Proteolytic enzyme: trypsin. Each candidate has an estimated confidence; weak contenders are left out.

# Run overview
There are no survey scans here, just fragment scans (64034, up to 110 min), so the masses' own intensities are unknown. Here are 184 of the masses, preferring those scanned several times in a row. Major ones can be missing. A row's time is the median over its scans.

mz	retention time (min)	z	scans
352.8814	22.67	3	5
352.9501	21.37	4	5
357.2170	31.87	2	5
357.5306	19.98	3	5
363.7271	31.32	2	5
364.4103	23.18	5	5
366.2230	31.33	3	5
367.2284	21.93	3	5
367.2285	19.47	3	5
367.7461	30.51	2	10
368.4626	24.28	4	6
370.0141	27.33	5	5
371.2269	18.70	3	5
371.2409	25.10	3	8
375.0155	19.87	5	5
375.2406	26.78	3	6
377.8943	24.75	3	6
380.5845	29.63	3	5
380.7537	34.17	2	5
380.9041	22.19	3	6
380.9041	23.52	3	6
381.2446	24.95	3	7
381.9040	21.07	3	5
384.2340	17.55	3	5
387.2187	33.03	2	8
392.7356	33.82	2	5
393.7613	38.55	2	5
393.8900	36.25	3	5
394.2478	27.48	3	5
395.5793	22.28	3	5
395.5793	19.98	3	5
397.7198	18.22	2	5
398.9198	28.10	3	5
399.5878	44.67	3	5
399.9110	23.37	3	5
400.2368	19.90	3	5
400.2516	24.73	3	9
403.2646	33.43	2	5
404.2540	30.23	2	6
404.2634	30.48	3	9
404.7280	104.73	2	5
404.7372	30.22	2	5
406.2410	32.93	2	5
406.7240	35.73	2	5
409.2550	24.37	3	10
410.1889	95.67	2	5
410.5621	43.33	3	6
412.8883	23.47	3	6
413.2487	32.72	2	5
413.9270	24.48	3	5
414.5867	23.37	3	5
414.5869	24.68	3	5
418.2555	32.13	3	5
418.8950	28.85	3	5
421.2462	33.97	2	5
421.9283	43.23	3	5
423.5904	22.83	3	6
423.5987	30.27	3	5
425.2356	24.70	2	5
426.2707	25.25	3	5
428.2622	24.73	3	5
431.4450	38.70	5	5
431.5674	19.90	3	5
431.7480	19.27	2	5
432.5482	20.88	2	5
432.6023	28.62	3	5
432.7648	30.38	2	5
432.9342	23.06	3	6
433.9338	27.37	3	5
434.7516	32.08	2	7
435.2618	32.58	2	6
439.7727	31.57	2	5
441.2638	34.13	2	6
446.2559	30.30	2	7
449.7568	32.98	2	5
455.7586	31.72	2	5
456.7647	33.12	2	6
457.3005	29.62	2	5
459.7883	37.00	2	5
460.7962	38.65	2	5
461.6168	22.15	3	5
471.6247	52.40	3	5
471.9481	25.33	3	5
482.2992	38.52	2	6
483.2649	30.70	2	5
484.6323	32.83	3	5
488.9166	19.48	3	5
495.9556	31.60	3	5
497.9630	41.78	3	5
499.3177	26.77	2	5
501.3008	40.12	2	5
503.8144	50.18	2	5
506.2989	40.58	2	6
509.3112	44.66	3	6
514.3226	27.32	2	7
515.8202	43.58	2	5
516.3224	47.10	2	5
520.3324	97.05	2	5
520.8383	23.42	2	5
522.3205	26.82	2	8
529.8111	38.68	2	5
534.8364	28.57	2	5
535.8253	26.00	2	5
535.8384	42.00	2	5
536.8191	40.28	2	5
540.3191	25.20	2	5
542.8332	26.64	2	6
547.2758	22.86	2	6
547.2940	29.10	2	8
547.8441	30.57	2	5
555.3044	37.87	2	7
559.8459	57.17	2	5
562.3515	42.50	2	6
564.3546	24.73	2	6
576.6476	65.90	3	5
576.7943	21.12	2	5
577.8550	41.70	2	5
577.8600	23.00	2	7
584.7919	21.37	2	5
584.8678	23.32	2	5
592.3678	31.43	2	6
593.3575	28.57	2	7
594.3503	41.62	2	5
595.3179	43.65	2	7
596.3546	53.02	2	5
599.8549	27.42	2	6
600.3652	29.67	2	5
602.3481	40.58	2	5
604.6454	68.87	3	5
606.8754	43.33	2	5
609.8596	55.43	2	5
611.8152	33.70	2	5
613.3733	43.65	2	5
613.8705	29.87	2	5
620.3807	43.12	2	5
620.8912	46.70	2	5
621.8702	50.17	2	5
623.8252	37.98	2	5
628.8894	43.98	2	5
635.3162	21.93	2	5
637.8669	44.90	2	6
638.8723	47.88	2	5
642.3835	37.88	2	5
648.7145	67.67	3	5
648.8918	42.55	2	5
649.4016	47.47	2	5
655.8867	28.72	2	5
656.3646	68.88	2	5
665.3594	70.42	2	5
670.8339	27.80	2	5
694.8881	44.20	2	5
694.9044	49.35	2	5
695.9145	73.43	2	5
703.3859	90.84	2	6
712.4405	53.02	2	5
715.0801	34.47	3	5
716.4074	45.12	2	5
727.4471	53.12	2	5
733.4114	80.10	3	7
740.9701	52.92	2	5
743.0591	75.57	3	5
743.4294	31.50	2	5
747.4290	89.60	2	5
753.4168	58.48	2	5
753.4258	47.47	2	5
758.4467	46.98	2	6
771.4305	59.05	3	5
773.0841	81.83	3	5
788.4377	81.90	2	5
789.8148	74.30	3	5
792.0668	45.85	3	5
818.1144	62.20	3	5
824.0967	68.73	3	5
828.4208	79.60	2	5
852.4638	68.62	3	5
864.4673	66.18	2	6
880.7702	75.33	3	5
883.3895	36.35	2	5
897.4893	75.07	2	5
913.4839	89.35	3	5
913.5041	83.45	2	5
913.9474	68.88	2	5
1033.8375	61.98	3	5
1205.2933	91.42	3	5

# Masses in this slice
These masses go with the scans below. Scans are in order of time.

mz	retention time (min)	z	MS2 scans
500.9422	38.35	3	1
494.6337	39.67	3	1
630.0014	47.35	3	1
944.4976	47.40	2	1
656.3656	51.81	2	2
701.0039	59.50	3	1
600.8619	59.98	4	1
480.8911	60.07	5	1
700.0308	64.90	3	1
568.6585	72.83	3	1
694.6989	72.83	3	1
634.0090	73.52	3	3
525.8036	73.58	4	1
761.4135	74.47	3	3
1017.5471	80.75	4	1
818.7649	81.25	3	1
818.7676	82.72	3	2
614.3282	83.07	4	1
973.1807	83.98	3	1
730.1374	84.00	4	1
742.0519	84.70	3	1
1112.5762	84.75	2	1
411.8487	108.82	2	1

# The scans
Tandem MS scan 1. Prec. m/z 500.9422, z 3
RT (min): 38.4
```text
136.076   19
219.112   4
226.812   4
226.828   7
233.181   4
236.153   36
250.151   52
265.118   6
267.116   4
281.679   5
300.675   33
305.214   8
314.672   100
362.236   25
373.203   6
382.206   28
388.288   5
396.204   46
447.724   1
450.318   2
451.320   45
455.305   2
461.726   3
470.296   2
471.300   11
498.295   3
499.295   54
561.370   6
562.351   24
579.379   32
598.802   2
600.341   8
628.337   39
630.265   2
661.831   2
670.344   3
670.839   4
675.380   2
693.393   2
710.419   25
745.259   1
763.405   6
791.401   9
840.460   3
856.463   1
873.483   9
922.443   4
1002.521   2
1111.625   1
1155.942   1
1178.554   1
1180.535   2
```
Candidates, best first:
1. [TMTpro]-GHEYMQK[TMTpro] 99%
Fragment annotation:
  451.320 y1
  579.379 y2
  710.419 y3
  873.483 y4
  1002.521 y5
  362.236 b1
  499.295 b2
  250.151 b2++
  628.337 b3
  314.672 b3++
  791.401 b4
  396.204 b4++
  922.443 b5
  461.726 b5++
  561.370 y2-H2O
  562.351 y2-NH3
  281.679 y2-NH3++
  693.393 y3-NH3
  856.463 y4-NH3
  471.300 a2
  600.341 a3
  763.405 a4
  136.076 imm(Y)
  305.214 whole tag

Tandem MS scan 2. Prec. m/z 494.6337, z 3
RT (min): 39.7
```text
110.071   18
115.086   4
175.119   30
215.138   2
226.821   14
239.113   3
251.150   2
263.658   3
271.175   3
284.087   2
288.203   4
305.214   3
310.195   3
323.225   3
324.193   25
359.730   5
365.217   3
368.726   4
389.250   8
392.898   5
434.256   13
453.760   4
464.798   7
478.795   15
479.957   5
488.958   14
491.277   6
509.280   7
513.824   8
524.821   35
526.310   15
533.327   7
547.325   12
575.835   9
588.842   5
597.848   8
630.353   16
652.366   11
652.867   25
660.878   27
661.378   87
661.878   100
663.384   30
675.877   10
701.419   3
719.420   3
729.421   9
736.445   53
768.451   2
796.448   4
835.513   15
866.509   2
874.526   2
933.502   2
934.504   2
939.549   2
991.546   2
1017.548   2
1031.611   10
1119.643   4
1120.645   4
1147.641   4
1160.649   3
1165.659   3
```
Candidates, best first:
1. [TMTpro]-EGRVPLHTLR 99%
Fragment annotation:
  175.119 y1
  288.203 y2
  389.250 y3
  526.310 y4
  263.658 y4++
  736.445 y6
  368.726 y6++
  835.513 y7
  524.821 y9++
  434.256 b1
  491.277 b2
  324.193 b3++
  478.795 b6++
  547.325 b7++
  597.848 b8++
  271.175 y2-NH3
  509.280 y4-NH3
  719.420 y6-NH3
  1031.611 y9-NH3
  630.353 b3-NH3
  729.421 b4-NH3
  365.217 b4-NH3++
  939.549 b6-NH3
  588.842 b8-H2O++
  488.958 p-NH3+++
  215.138 int TL
  239.113 int HT
  251.150 int LH
  110.071 imm(H)
  305.214 whole tag

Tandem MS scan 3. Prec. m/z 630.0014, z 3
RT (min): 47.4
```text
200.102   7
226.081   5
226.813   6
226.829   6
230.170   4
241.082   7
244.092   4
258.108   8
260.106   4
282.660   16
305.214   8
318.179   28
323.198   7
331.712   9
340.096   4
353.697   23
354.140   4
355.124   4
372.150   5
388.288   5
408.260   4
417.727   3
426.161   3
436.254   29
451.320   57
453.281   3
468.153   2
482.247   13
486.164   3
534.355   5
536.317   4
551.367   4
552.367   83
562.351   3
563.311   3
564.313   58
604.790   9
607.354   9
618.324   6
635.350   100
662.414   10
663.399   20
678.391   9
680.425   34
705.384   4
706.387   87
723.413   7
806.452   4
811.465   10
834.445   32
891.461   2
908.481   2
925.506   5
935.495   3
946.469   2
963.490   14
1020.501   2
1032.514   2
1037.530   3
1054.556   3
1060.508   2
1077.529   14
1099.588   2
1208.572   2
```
Candidates, best first:
1. [TMTpro]-MQAAQENMQTK[TMTpro] 99%
Fragment annotation:
  451.320 y1
  552.367 y2
  680.425 y3
  811.465 y4
  925.506 y5
  1054.556 y6
  436.254 b1
  564.313 b2
  635.350 b3
  706.387 b4
  834.445 b5
  963.490 b6
  1077.529 b7
  1208.572 b8
  534.355 y2-H2O
  662.414 y3-H2O
  663.399 y3-NH3
  331.712 y3-H2O++
  908.481 y5-NH3
  1037.530 y6-NH3
  618.324 b3-NH3
  946.469 b6-NH3
  1060.508 b7-NH3
  408.260 a1
  536.317 a2
  607.354 a3
  678.391 a4
  806.452 a5
  935.495 a6
  200.102 int QA
  226.081 int EN-H2O
  244.092 int EN
  258.108 int QE
  260.106 int MQ
  354.140 int QEN-H2O
  372.150 int QEN
  305.214 whole tag

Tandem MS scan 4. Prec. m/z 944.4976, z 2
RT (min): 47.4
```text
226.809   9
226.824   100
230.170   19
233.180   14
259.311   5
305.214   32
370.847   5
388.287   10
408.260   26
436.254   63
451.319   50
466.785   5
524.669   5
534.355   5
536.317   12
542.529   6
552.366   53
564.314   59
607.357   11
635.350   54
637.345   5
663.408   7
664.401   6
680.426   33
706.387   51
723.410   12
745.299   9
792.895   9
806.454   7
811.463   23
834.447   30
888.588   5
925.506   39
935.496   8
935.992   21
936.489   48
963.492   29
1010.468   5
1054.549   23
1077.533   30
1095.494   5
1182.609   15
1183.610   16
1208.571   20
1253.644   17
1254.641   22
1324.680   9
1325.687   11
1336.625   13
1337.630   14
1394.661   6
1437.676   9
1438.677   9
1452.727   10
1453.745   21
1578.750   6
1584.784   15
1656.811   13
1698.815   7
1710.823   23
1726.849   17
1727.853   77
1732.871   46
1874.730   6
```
The same neutral mass as scan 3, in a different charge state and at about the same time. Shared peaks include that scan's b7, b8, y1, y2, y3, y4, y5 and y6.
Candidates, best first:
1. [TMTpro]-MQAAQENMQTK[TMTpro] 99%
Fragment annotation:
  451.319 y1
  552.366 y2
  680.426 y3
  811.463 y4
  925.506 y5
  1054.549 y6
  1182.609 y7
  1253.644 y8
  1324.680 y9
  1452.727 y10
  436.254 b1
  564.314 b2
  635.350 b3
  706.387 b4
  834.447 b5
  963.492 b6
  1077.533 b7
  1208.571 b8
  1336.625 b9
  1437.676 b10
  534.355 y2-H2O
  408.260 a1
  536.317 a2
  607.357 a3
  806.454 a5
  935.496 p-H2O++
  935.992 p-NH3++
  305.214 whole tag
  1183.610 y7 M+1
  1254.641 y8 M+1
  1325.687 y9 M+1
  1337.630 b9 M+1
  1438.677 b10 M+1

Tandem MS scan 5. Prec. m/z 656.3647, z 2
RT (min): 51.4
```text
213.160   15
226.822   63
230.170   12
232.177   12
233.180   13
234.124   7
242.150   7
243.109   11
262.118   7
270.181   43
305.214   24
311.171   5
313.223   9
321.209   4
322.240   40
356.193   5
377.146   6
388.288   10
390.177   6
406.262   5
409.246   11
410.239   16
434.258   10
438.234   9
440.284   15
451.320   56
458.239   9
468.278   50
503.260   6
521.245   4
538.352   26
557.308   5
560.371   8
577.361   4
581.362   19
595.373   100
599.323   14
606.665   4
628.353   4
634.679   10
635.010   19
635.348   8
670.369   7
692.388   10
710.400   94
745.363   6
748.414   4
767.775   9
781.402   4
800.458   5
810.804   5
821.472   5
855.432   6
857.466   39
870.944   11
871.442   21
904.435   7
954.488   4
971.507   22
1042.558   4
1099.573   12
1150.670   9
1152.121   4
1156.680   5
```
Candidates, best first:
1. VLGANFDGSK[TMTpro] 99%
Fragment annotation:
  451.320 y1
  538.352 y2
  595.373 y3
  710.400 y4
  857.466 y5
  971.507 y6
  1042.558 y7
  1099.573 y8
  213.160 b2
  270.181 b3
  577.361 y3-H2O
  692.388 y4-H2O
  954.488 y6-NH3
  438.234 b5-NH3
  234.124 int NF-CO
  242.150 int LGA
  243.109 int GAN
  262.118 int NF
  356.193 int LGAN
  377.146 int NFD
  390.177 int GANF
  305.214 whole tag

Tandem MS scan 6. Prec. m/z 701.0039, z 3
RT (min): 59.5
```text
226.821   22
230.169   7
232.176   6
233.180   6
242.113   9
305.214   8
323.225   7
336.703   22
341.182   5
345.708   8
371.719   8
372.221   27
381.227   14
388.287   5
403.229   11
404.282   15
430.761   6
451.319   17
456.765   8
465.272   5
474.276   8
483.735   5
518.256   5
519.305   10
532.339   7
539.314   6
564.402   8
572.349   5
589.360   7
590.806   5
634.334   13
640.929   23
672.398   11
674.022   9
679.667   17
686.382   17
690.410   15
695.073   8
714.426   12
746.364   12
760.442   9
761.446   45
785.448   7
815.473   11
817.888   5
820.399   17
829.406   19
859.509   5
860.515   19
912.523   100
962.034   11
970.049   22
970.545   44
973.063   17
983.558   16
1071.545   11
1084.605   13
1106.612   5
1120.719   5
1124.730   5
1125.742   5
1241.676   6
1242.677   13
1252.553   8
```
Candidates, best first:
1. [TMTpro]-SFFVGNDHM[Oxidation]VEDVER 90%
Fragment annotation:
  403.229 y3
  518.256 y4
  746.364 y6
  539.314 b2
  686.382 b3
  785.448 b4
  1071.545 b7
  829.406 y7-CH4SO
  1252.553 y11-CH4SO
  679.667 p-CH4SO+++
  305.214 whole tag
Probable second peptide in the scan: [TMTpro]-VQGTAVSATAPTAAGQVLR [z=3] - b2 532.339, y5 572.349, b3 589.360, b4 690.410, y7 714.426, b5 761.446, y8 815.473, b6 860.515, y9 912.523, y10 983.558, y11 1084.605, y13 1242.677

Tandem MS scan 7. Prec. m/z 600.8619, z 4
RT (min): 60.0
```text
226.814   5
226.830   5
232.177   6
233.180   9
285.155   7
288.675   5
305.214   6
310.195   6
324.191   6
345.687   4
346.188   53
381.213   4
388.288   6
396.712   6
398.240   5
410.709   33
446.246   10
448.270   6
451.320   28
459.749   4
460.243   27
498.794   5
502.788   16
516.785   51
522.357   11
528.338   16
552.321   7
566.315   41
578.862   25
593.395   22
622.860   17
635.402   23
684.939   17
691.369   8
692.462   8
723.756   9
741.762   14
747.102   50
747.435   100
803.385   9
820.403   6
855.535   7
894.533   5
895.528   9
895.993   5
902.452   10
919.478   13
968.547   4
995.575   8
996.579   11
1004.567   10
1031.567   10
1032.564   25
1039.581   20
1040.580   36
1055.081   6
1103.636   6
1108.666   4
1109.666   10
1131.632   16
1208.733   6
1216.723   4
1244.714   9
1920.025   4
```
Candidates, best first:
1. [TMTpro]-RDDEVIVLTGK[TMTpro]DK[TMTpro] 99%
Fragment annotation:
  451.320 y1
  528.338 y4++
  578.862 y5++
  635.402 y6++
  684.939 y7++
  855.535 y10++
  288.675 b2++
  691.369 b3
  346.188 b3++
  820.403 b4
  410.709 b4++
  919.478 b5
  460.243 b5++
  1032.564 b6
  516.785 b6++
  1131.632 b7
  566.315 b7++
  1244.714 b8
  622.860 b8++
  803.385 b4-NH3
  902.452 b5-NH3
  1004.567 a6
  1103.636 a7
  1216.723 a8
  305.214 whole tag

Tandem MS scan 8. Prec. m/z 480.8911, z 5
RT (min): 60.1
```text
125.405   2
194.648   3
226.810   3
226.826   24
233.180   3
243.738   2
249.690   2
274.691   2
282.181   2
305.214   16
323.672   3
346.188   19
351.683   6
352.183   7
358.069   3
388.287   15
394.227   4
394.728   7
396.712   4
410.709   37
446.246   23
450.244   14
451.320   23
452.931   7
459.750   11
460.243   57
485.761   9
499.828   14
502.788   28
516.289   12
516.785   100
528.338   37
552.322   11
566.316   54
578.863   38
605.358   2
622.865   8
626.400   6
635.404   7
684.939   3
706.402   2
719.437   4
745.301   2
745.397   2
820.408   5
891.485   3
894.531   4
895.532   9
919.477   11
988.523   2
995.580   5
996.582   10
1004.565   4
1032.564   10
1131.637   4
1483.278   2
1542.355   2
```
The same neutral mass as scan 7, in a different charge state and at about the same time. The peaks in common include that scan's b7, b7++, b8++, y1, y4++, y5++, y6++ and y7++.
Candidates, best first:
1. [TMTpro]-RDDEVIVLTGK[TMTpro]DK[TMTpro] 99%
Fragment annotation:
  451.320 y1
  499.828 y3++
  528.338 y4++
  578.863 y5++
  635.404 y6++
  684.939 y7++
  346.188 b3++
  820.408 b4
  410.709 b4++
  919.477 b5
  460.243 b5++
  1032.564 b6
  516.785 b6++
  1131.637 b7
  566.316 b7++
  622.865 b8++
  626.400 y6-H2O++
  891.485 a5
  1004.565 a6
  605.358 int GK[TMTpro]D
  706.402 int TGK[TMTpro]D
  305.214 whole tag

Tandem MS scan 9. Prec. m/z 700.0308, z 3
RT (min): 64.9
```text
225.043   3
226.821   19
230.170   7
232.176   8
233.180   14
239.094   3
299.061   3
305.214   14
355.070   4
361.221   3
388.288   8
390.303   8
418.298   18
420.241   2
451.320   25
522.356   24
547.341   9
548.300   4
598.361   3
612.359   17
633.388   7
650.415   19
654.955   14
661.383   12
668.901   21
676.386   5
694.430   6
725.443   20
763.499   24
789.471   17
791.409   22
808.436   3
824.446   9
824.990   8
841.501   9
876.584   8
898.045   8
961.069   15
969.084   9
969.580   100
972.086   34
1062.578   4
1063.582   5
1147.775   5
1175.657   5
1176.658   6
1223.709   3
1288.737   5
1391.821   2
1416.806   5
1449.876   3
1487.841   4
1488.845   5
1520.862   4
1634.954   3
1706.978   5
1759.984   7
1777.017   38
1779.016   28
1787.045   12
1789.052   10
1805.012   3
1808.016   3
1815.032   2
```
Candidates, best first:
1. [TMTpro]-DQLYQQFESGM[Oxidation]K[TMTpro] 90%
Fragment annotation:
  451.320 y1
  598.361 y2
  420.241 b1
  548.300 b2
  661.383 b3
  824.446 b4
  633.388 a3
  305.214 whole tag
Probable second peptide in the scan: [TMTpro]-IEEDK[TMTpro]ILQAK[TMTpro] [z=3] - y2 522.356, b2 547.341, y3 650.415, b3 676.386, y4 763.499, b4 791.409, y5 876.584, b5 1223.709, b7 1449.876

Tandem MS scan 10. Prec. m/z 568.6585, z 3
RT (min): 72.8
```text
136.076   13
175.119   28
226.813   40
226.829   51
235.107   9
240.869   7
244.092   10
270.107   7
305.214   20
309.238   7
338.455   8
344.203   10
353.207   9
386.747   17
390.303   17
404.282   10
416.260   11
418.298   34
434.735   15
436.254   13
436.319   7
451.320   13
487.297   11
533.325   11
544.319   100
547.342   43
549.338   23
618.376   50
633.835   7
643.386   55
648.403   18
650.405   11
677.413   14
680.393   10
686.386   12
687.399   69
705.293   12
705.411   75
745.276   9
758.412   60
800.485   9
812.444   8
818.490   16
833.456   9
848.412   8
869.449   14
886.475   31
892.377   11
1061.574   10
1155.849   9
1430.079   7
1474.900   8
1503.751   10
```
Candidates, best first:
1. [TMTpro]-IEASLQDVGAQIR 99%
Fragment annotation:
  175.119 y1
  416.260 y3
  487.297 y4
  544.319 y5
  643.386 y6
  758.412 y7
  886.475 y8
  418.298 b1
  547.342 b2
  618.376 b3
  705.411 b4
  818.490 b5
  1061.574 b7
  869.449 y8-NH3
  434.735 y8-H2O++
  687.399 b4-H2O
  800.485 b5-H2O
  390.303 a1
  677.413 a4
  244.092 int QD
  305.214 whole tag

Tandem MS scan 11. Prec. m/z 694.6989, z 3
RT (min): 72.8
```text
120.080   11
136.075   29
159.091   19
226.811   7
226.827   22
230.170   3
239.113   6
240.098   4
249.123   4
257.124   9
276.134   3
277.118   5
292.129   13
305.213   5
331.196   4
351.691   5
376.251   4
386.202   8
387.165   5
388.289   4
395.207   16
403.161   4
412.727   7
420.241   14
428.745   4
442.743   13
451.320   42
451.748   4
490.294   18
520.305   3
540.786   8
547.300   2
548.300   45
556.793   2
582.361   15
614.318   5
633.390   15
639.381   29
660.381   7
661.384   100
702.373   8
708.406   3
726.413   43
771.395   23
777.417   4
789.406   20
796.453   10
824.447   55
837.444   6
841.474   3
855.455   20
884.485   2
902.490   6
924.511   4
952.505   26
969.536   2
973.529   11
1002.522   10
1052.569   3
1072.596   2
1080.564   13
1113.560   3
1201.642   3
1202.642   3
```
Relative to scan 9, this peptide measures about 16.00 Da lighter. Shared peaks include that scan's b1, b2, b3, b4 and y1. Shifted by that mass: scan 9's y2 to 582.361.
Candidates, best first:
1. [TMTpro]-DQLYQQFESGMK[TMTpro] 99%
Fragment annotation:
  451.320 y1
  582.361 y2
  639.381 y3
  726.413 y4
  855.455 y5
  1002.522 y6
  420.241 b1
  548.300 b2
  661.384 b3
  824.447 b4
  952.505 b5
  1080.564 b6
  708.406 y4-H2O
  837.444 y5-H2O
  1113.560 y7-NH3
  556.793 y7-H2O++
  520.305 a2
  633.390 a3
  796.453 a4
  924.511 a5
  1052.569 a6
  249.123 int FE-CO
  257.124 int QQ
  276.134 int QF
  277.118 int FE
  292.129 int YQ
  120.080 imm(F)
  136.075 imm(Y)
  305.213 whole tag

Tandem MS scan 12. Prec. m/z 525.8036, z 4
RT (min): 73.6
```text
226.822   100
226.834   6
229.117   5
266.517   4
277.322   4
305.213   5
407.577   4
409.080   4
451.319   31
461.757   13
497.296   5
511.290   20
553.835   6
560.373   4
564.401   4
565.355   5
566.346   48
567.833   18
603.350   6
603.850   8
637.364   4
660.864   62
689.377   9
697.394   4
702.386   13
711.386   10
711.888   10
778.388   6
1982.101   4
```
Candidates, best first:
1. [TMTpro]-GRFQEVIADTIDK[TMTpro] 99%
Fragment annotation:
  451.319 y1
  566.346 y2
  461.757 b5++
  511.290 b6++
  567.833 b7++
  603.350 b8++
  660.864 b9++
  711.386 b10++
  702.386 b10-H2O++
  229.117 int EV
  305.213 whole tag
  603.850 b8++ M+1
  711.888 b10++ M+1

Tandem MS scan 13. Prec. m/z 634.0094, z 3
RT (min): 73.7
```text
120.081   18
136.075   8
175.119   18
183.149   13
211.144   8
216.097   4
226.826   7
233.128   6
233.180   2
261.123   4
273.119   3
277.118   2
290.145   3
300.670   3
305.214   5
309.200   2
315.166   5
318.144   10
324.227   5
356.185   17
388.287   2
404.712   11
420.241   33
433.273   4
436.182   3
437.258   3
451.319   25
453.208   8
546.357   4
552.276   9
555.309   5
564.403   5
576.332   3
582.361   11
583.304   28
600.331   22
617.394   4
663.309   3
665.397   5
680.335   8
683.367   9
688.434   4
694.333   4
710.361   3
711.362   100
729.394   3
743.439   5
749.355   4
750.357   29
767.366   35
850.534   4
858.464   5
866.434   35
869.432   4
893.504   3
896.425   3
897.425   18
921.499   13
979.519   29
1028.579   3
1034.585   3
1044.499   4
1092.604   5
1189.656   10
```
Candidates, best first:
1. [TMTpro]-DYQPLLVSQVYDR 99%
Fragment annotation:
  175.119 y1
  290.145 y2
  453.208 y3
  552.276 y4
  680.335 y5
  767.366 y6
  866.434 y7
  979.519 y8
  1092.604 y9
  1189.656 y10
  420.241 b1
  583.304 b2
  711.362 b3
  921.499 b5
  1034.585 b6
  273.119 y2-NH3
  436.182 y3-NH3
  663.309 y5-NH3
  749.355 y6-H2O
  694.333 b3-NH3
  555.309 a2
  683.367 a3
  893.504 a5
  183.149 int PL-CO
  211.144 int PL
  216.097 int SQ
  315.166 int VSQ
  324.227 int PLL
  136.075 imm(Y)
  305.214 whole tag
Probable second peptide in the scan: [TMTpro]-QIAANAGLDGAIVLDR [z=3] - b2 546.357, b3 617.394, b4 688.434, y7 743.439, y8 858.464, y10 1028.579

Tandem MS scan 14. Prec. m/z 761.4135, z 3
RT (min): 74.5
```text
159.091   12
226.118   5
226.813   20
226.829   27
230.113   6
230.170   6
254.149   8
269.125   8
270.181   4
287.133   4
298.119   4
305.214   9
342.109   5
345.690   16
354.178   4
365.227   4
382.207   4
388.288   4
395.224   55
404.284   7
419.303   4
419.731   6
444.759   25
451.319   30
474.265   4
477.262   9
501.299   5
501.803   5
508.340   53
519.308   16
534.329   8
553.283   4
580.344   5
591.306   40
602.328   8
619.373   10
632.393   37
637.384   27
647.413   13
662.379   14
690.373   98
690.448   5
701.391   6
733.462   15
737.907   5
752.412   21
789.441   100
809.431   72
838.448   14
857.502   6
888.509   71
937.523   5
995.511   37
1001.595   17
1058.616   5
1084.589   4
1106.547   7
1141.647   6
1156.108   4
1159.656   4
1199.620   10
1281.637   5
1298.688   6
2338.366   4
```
Candidates, best first:
1. [TMTpro]-GN[Deamidated]NVVVLGTQWGDEGK[TMTpro] 95%
Fragment annotation:
  451.319 y1
  508.340 y2
  637.384 y3
  752.412 y4
  809.431 y5
  995.511 y6
  1281.637 y9
  477.262 b2
  591.306 b3
  690.373 b4
  789.441 b5
  888.509 b6
  1001.595 b7
  1058.616 b8
  1159.656 b9
  619.373 y3-H2O
  1106.547 y7-NH3
  553.283 y7-H2O++
  1141.647 b9-H2O
  662.379 a4
  230.113 int TQ
  269.125 int GTQ-H2O
  270.181 int VLG
  287.133 int GTQ
  159.091 imm(W)
  305.214 whole tag

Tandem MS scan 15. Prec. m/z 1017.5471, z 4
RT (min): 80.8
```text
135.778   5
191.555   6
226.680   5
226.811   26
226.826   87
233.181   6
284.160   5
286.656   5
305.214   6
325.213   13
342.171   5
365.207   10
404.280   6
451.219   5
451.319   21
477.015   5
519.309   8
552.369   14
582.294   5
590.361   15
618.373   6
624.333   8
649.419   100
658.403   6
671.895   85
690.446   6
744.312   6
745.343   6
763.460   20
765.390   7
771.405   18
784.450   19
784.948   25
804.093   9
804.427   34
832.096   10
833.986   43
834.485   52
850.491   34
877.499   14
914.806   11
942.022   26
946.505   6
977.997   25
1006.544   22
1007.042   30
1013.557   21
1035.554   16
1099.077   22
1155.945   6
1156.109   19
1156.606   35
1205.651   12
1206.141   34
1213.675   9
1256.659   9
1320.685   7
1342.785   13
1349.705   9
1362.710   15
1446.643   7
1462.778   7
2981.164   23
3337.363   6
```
Candidates, best first:
1. [TMTpro]-VDVEK[TMTpro]YPGAVSEEGQNVTETISLYSNPTK[TMTpro] 99%
Fragment annotation:
  451.319 y1
  552.369 y2
  649.419 y3
  325.213 y3++
  763.460 y4
  850.491 y5
  1013.557 y6
  1213.675 y8
  404.280 b1
  519.309 b2
  618.373 b3
  590.361 b5++
  1342.785 b6
  671.895 b6++
  784.450 b9++
  833.986 b10++
  877.499 b11++
  942.022 b12++
  1006.544 b13++
  1099.077 b15++
  1156.109 b16++
  1320.685 b19++
  451.219 int SLYS
  305.214 whole tag
  784.948 b9++ M+1
  834.485 b10++ M+1
  1007.042 b13++ M+1
  1156.606 b16++ M+1

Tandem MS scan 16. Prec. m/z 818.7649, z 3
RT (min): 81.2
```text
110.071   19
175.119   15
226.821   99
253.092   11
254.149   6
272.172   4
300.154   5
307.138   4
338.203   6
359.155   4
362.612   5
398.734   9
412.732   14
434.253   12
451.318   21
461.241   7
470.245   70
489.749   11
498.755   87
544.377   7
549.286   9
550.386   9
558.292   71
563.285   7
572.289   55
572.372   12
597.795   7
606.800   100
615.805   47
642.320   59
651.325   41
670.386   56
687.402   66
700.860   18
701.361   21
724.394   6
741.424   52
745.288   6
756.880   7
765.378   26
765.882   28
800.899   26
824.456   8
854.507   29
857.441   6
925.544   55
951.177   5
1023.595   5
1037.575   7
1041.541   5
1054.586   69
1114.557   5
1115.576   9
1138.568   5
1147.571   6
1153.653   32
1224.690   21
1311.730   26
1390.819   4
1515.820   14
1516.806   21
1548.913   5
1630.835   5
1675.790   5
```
Candidates, best first:
1. [TMTpro]-GPVEHDGFSAVEAIAPGVIER 45%
2. [TMTpro]-GPLDHDGFSAVEAIAPGVIER 45%
Another sequence also explains some of the peaks.
Fragment annotation, taking the likeliest candidate:
  175.119 y1
  670.386 y6
  741.424 y7
  854.507 y8
  925.544 y9
  1054.586 y10
  1153.653 y11
  1224.690 y12
  1311.730 y13
  1515.820 y15
  1630.835 y16
  687.402 b4
  824.456 b5
  412.732 b5++
  470.245 b6++
  498.755 b7++
  572.289 b8++
  615.805 b9++
  651.325 b10++
  700.860 b11++
  765.378 b12++
  800.899 b13++
  857.441 b14++
  724.394 y7-NH3
  461.241 b6-H2O++
  489.749 b7-H2O++
  563.285 b8-H2O++
  606.800 b9-H2O++
  642.320 b10-H2O++
  253.092 int HD
  254.149 int PGV
  300.154 int AVE
  110.071 imm(H)
  701.361 b11++ M+1
  765.882 b12++ M+1

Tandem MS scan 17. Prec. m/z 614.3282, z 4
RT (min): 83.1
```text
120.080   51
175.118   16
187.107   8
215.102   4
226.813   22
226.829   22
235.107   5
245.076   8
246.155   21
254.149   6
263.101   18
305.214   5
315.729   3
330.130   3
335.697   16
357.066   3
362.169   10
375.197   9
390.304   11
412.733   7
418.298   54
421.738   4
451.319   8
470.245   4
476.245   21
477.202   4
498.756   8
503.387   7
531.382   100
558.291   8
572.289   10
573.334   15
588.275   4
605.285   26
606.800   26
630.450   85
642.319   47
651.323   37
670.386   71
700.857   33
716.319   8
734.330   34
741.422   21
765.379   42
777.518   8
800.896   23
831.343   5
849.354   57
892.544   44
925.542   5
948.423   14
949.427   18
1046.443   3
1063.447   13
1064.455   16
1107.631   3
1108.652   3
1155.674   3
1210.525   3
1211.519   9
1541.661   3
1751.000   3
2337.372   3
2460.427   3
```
Candidates, best first:
1. [TMTpro]-GPVEHDGFSAVEAIAPGVIER 85%
2. something unlisted 15%
Fragment annotation:
  175.118 y1
  573.334 y5
  670.386 y6
  335.697 y6++
  741.422 y7
  925.542 y9
  412.733 b5++
  470.245 b6++
  498.756 b7++
  572.289 b8++
  651.323 b10++
  700.857 b11++
  765.379 b12++
  800.896 b13++
  606.800 b9-H2O++
  642.319 b10-H2O++
  254.149 int PGV
  120.080 imm(F)
  305.214 whole tag

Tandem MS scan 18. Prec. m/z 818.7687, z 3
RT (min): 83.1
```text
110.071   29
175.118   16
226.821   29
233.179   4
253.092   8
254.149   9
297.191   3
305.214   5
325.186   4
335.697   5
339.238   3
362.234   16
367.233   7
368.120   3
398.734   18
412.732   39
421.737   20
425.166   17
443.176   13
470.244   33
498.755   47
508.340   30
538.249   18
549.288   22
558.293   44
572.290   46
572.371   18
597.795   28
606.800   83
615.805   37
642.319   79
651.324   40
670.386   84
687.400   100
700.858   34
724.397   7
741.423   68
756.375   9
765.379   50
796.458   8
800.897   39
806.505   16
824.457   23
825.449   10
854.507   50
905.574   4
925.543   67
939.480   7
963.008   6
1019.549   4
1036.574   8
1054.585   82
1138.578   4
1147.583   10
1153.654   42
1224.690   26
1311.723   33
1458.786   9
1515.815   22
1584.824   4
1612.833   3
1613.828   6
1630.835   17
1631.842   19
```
Candidates, best first:
1. [TMTpro]-GPLDHDGFSAVEAIAPGVIER 98%
Fragment annotation:
  175.118 y1
  670.386 y6
  335.697 y6++
  741.423 y7
  854.507 y8
  925.543 y9
  1054.585 y10
  1153.654 y11
  1224.690 y12
  1311.723 y13
  1458.786 y14
  1515.815 y15
  1630.835 y16
  362.234 b1
  572.371 b3
  687.400 b4
  824.457 b5
  412.732 b5++
  939.480 b6
  470.244 b6++
  498.755 b7++
  572.290 b8++
  615.805 b9++
  651.324 b10++
  700.858 b11++
  765.379 b12++
  800.897 b13++
  724.397 y7-NH3
  1036.574 y10-H2O
  1612.833 y16-H2O
  606.800 b9-H2O++
  642.319 b10-H2O++
  756.375 b12-H2O++
  796.458 a5
  253.092 int DH
  254.149 int PGV
  325.186 int APGV
  367.233 int PGVI
  368.120 int DHD
  110.071 imm(H)
  305.214 whole tag
  1613.828 y16-H2O M+1
  1631.842 y16 M+1

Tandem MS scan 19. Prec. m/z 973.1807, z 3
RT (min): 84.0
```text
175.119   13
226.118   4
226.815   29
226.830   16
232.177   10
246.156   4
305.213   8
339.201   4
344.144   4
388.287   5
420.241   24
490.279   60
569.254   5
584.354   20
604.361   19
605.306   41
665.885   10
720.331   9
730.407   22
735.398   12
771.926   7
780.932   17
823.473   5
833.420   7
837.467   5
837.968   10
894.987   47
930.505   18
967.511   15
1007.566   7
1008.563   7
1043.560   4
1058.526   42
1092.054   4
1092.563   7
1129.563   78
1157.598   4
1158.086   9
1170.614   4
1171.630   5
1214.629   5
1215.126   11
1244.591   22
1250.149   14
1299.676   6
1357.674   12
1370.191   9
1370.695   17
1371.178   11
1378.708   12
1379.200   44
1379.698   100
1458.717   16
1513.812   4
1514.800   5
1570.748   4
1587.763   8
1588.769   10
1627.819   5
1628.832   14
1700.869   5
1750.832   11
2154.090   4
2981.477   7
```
Candidates, best first:
1. [TMTpro]-DALMK[TMTpro]YETIDAPQIDDLMAR 99%
Fragment annotation:
  175.119 y1
  246.156 y2
  490.279 y4
  605.306 y5
  720.331 y6
  833.420 y7
  1058.526 y9
  1129.563 y10
  1244.591 y11
  1357.674 y12
  1458.717 y13
  1587.763 y14
  1750.832 y15
  1157.598 y17++
  420.241 b1
  604.361 b3
  735.398 b4
  584.354 b5++
  665.885 b6++
  730.407 b7++
  780.932 b8++
  837.467 b9++
  894.987 b10++
  930.505 b11++
  1214.629 b16++
  1570.748 y14-NH3
  771.926 b8-H2O++
  967.511 p-NH3+++
  226.118 int PQ
  339.201 int PQI
  344.144 int IDD
  569.254 int PQIDD
  305.213 whole tag
  1215.126 b16++ M+1
  1588.769 y14 M+1

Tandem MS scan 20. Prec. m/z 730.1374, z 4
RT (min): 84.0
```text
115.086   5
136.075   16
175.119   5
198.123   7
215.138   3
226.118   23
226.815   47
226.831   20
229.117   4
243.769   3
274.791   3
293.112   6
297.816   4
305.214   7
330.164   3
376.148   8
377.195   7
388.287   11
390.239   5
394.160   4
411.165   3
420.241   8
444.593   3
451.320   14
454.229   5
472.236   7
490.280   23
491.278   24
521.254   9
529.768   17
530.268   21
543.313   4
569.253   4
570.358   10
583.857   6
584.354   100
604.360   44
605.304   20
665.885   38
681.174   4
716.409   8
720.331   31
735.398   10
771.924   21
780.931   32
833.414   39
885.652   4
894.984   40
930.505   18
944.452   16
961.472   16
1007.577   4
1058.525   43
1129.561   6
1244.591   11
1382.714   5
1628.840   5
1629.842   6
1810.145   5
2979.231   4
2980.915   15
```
Same neutral mass as scan 19, at another charge and at about the same time. Shared peaks include scan 19's y1, y4, y5, y6, y7, y9, y10 and y11.
Candidates, best first:
1. [TMTpro]-DALMK[TMTpro]YETIDAPQIDDLMAR 99%
Fragment annotation:
  175.119 y1
  377.195 y3
  490.280 y4
  605.304 y5
  720.331 y6
  833.414 y7
  961.472 y8
  1058.525 y9
  529.768 y9++
  1129.561 y10
  1244.591 y11
  420.241 b1
  491.278 b2
  604.360 b3
  735.398 b4
  584.354 b5++
  665.885 b6++
  780.931 b8++
  894.984 b10++
  930.505 b11++
  944.452 y8-NH3
  472.236 y8-H2O++
  521.254 y9-NH3++
  771.924 b8-H2O++
  198.123 int PQ-CO
  215.138 int TI
  226.118 int PQ
  229.117 int ID
  293.112 int YE
  330.164 int TID
  376.148 int YET-H2O
  394.160 int YET
  454.229 int PQID
  569.253 int PQIDD
  136.075 imm(Y)
  305.214 whole tag
  530.268 y9++ M+1

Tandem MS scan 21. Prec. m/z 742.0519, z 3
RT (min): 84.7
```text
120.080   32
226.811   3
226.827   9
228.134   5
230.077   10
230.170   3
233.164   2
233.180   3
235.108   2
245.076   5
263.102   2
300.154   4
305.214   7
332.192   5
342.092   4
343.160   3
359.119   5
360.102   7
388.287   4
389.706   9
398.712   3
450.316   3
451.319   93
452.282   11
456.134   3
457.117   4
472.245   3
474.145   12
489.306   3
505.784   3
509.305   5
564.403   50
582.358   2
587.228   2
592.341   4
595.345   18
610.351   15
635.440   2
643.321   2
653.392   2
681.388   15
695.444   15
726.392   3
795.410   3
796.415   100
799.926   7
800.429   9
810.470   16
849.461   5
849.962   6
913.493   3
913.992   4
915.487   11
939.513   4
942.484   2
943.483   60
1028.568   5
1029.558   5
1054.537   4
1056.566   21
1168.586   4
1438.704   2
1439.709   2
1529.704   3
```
Candidates, best first:
1. [TMTpro]-FGTADFINDEDMLK[TMTpro] 99%
Fragment annotation:
  451.319 y1
  564.403 y2
  695.444 y3
  810.470 y4
  939.513 y5
  1054.537 y6
  1168.586 y7
  452.282 b1
  509.305 b2
  610.351 b3
  681.388 b4
  796.415 b5
  943.483 b6
  1056.566 b7
  1529.704 b11
  592.341 b3-H2O
  582.358 a3
  653.392 a4
  915.487 a6
  1028.568 a7
  228.134 int IN
  230.077 int ND
  235.108 int DF-CO
  245.076 int DE
  263.102 int DF
  342.092 int DED-H2O
  343.160 int IND
  359.119 int NDE
  360.102 int DED
  474.145 int NDED
  120.080 imm(F)
  305.214 whole tag

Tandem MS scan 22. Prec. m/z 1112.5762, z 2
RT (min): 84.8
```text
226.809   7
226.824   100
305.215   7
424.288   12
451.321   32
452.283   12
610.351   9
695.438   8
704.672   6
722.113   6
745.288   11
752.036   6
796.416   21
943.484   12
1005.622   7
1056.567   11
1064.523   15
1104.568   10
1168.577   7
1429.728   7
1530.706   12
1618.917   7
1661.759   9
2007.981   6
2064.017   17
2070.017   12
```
Same neutral mass as scan 21, at another charge and at about the same time. Shared peaks include that scan's b1, b3, b5, b6, b7, y1, y3 and y7.
Candidates, best first:
1. [TMTpro]-FGTADFINDEDMLK[TMTpro] 99%
Fragment annotation:
  451.321 y1
  695.438 y3
  1168.577 y7
  452.283 b1
  610.351 b3
  796.416 b5
  943.484 b6
  1056.567 b7
  424.288 a1
  305.215 whole tag

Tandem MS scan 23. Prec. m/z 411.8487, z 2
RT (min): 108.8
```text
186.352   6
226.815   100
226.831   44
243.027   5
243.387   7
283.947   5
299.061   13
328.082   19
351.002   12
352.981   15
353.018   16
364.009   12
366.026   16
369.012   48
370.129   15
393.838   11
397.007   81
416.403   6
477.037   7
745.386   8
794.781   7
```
Candidates, best first: unidentified

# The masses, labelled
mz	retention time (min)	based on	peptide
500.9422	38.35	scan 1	[TMTpro]-GHEYMQK[TMTpro]
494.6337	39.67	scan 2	[TMTpro]-EGRVPLHTLR
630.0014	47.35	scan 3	[TMTpro]-MQAAQENMQTK[TMTpro]
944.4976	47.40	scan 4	[TMTpro]-MQAAQENMQTK[TMTpro]
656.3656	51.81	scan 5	VLGANFDGSK[TMTpro]
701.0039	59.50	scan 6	[TMTpro]-SFFVGNDHM[Oxidation]VEDVER
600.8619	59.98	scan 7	[TMTpro]-RDDEVIVLTGK[TMTpro]DK[TMTpro]
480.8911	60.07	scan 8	[TMTpro]-RDDEVIVLTGK[TMTpro]DK[TMTpro]
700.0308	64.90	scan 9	[TMTpro]-DQLYQQFESGM[Oxidation]K[TMTpro]
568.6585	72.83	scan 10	[TMTpro]-IEASLQDVGAQIR
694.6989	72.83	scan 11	[TMTpro]-DQLYQQFESGMK[TMTpro]
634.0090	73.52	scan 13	[TMTpro]-DYQPLLVSQVYDR
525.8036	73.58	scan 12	[TMTpro]-GRFQEVIADTIDK[TMTpro]
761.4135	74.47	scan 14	[TMTpro]-GN[Deamidated]NVVVLGTQWGDEGK[TMTpro]
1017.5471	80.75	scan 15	[TMTpro]-VDVEK[TMTpro]YPGAVSEEGQNVTETISLYSNPTK[TMTpro]
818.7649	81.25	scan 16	[TMTpro]-GPVEHDGFSAVEAIAPGVIER (only a guess)
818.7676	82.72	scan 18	[TMTpro]-GPLDHDGFSAVEAIAPGVIER
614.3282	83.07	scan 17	[TMTpro]-GPVEHDGFSAVEAIAPGVIER
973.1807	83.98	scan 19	[TMTpro]-DALMK[TMTpro]YETIDAPQIDDLMAR
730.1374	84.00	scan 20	[TMTpro]-DALMK[TMTpro]YETIDAPQIDDLMAR
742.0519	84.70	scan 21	[TMTpro]-FGTADFINDEDMLK[TMTpro]
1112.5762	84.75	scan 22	[TMTpro]-FGTADFINDEDMLK[TMTpro]
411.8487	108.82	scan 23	unassigned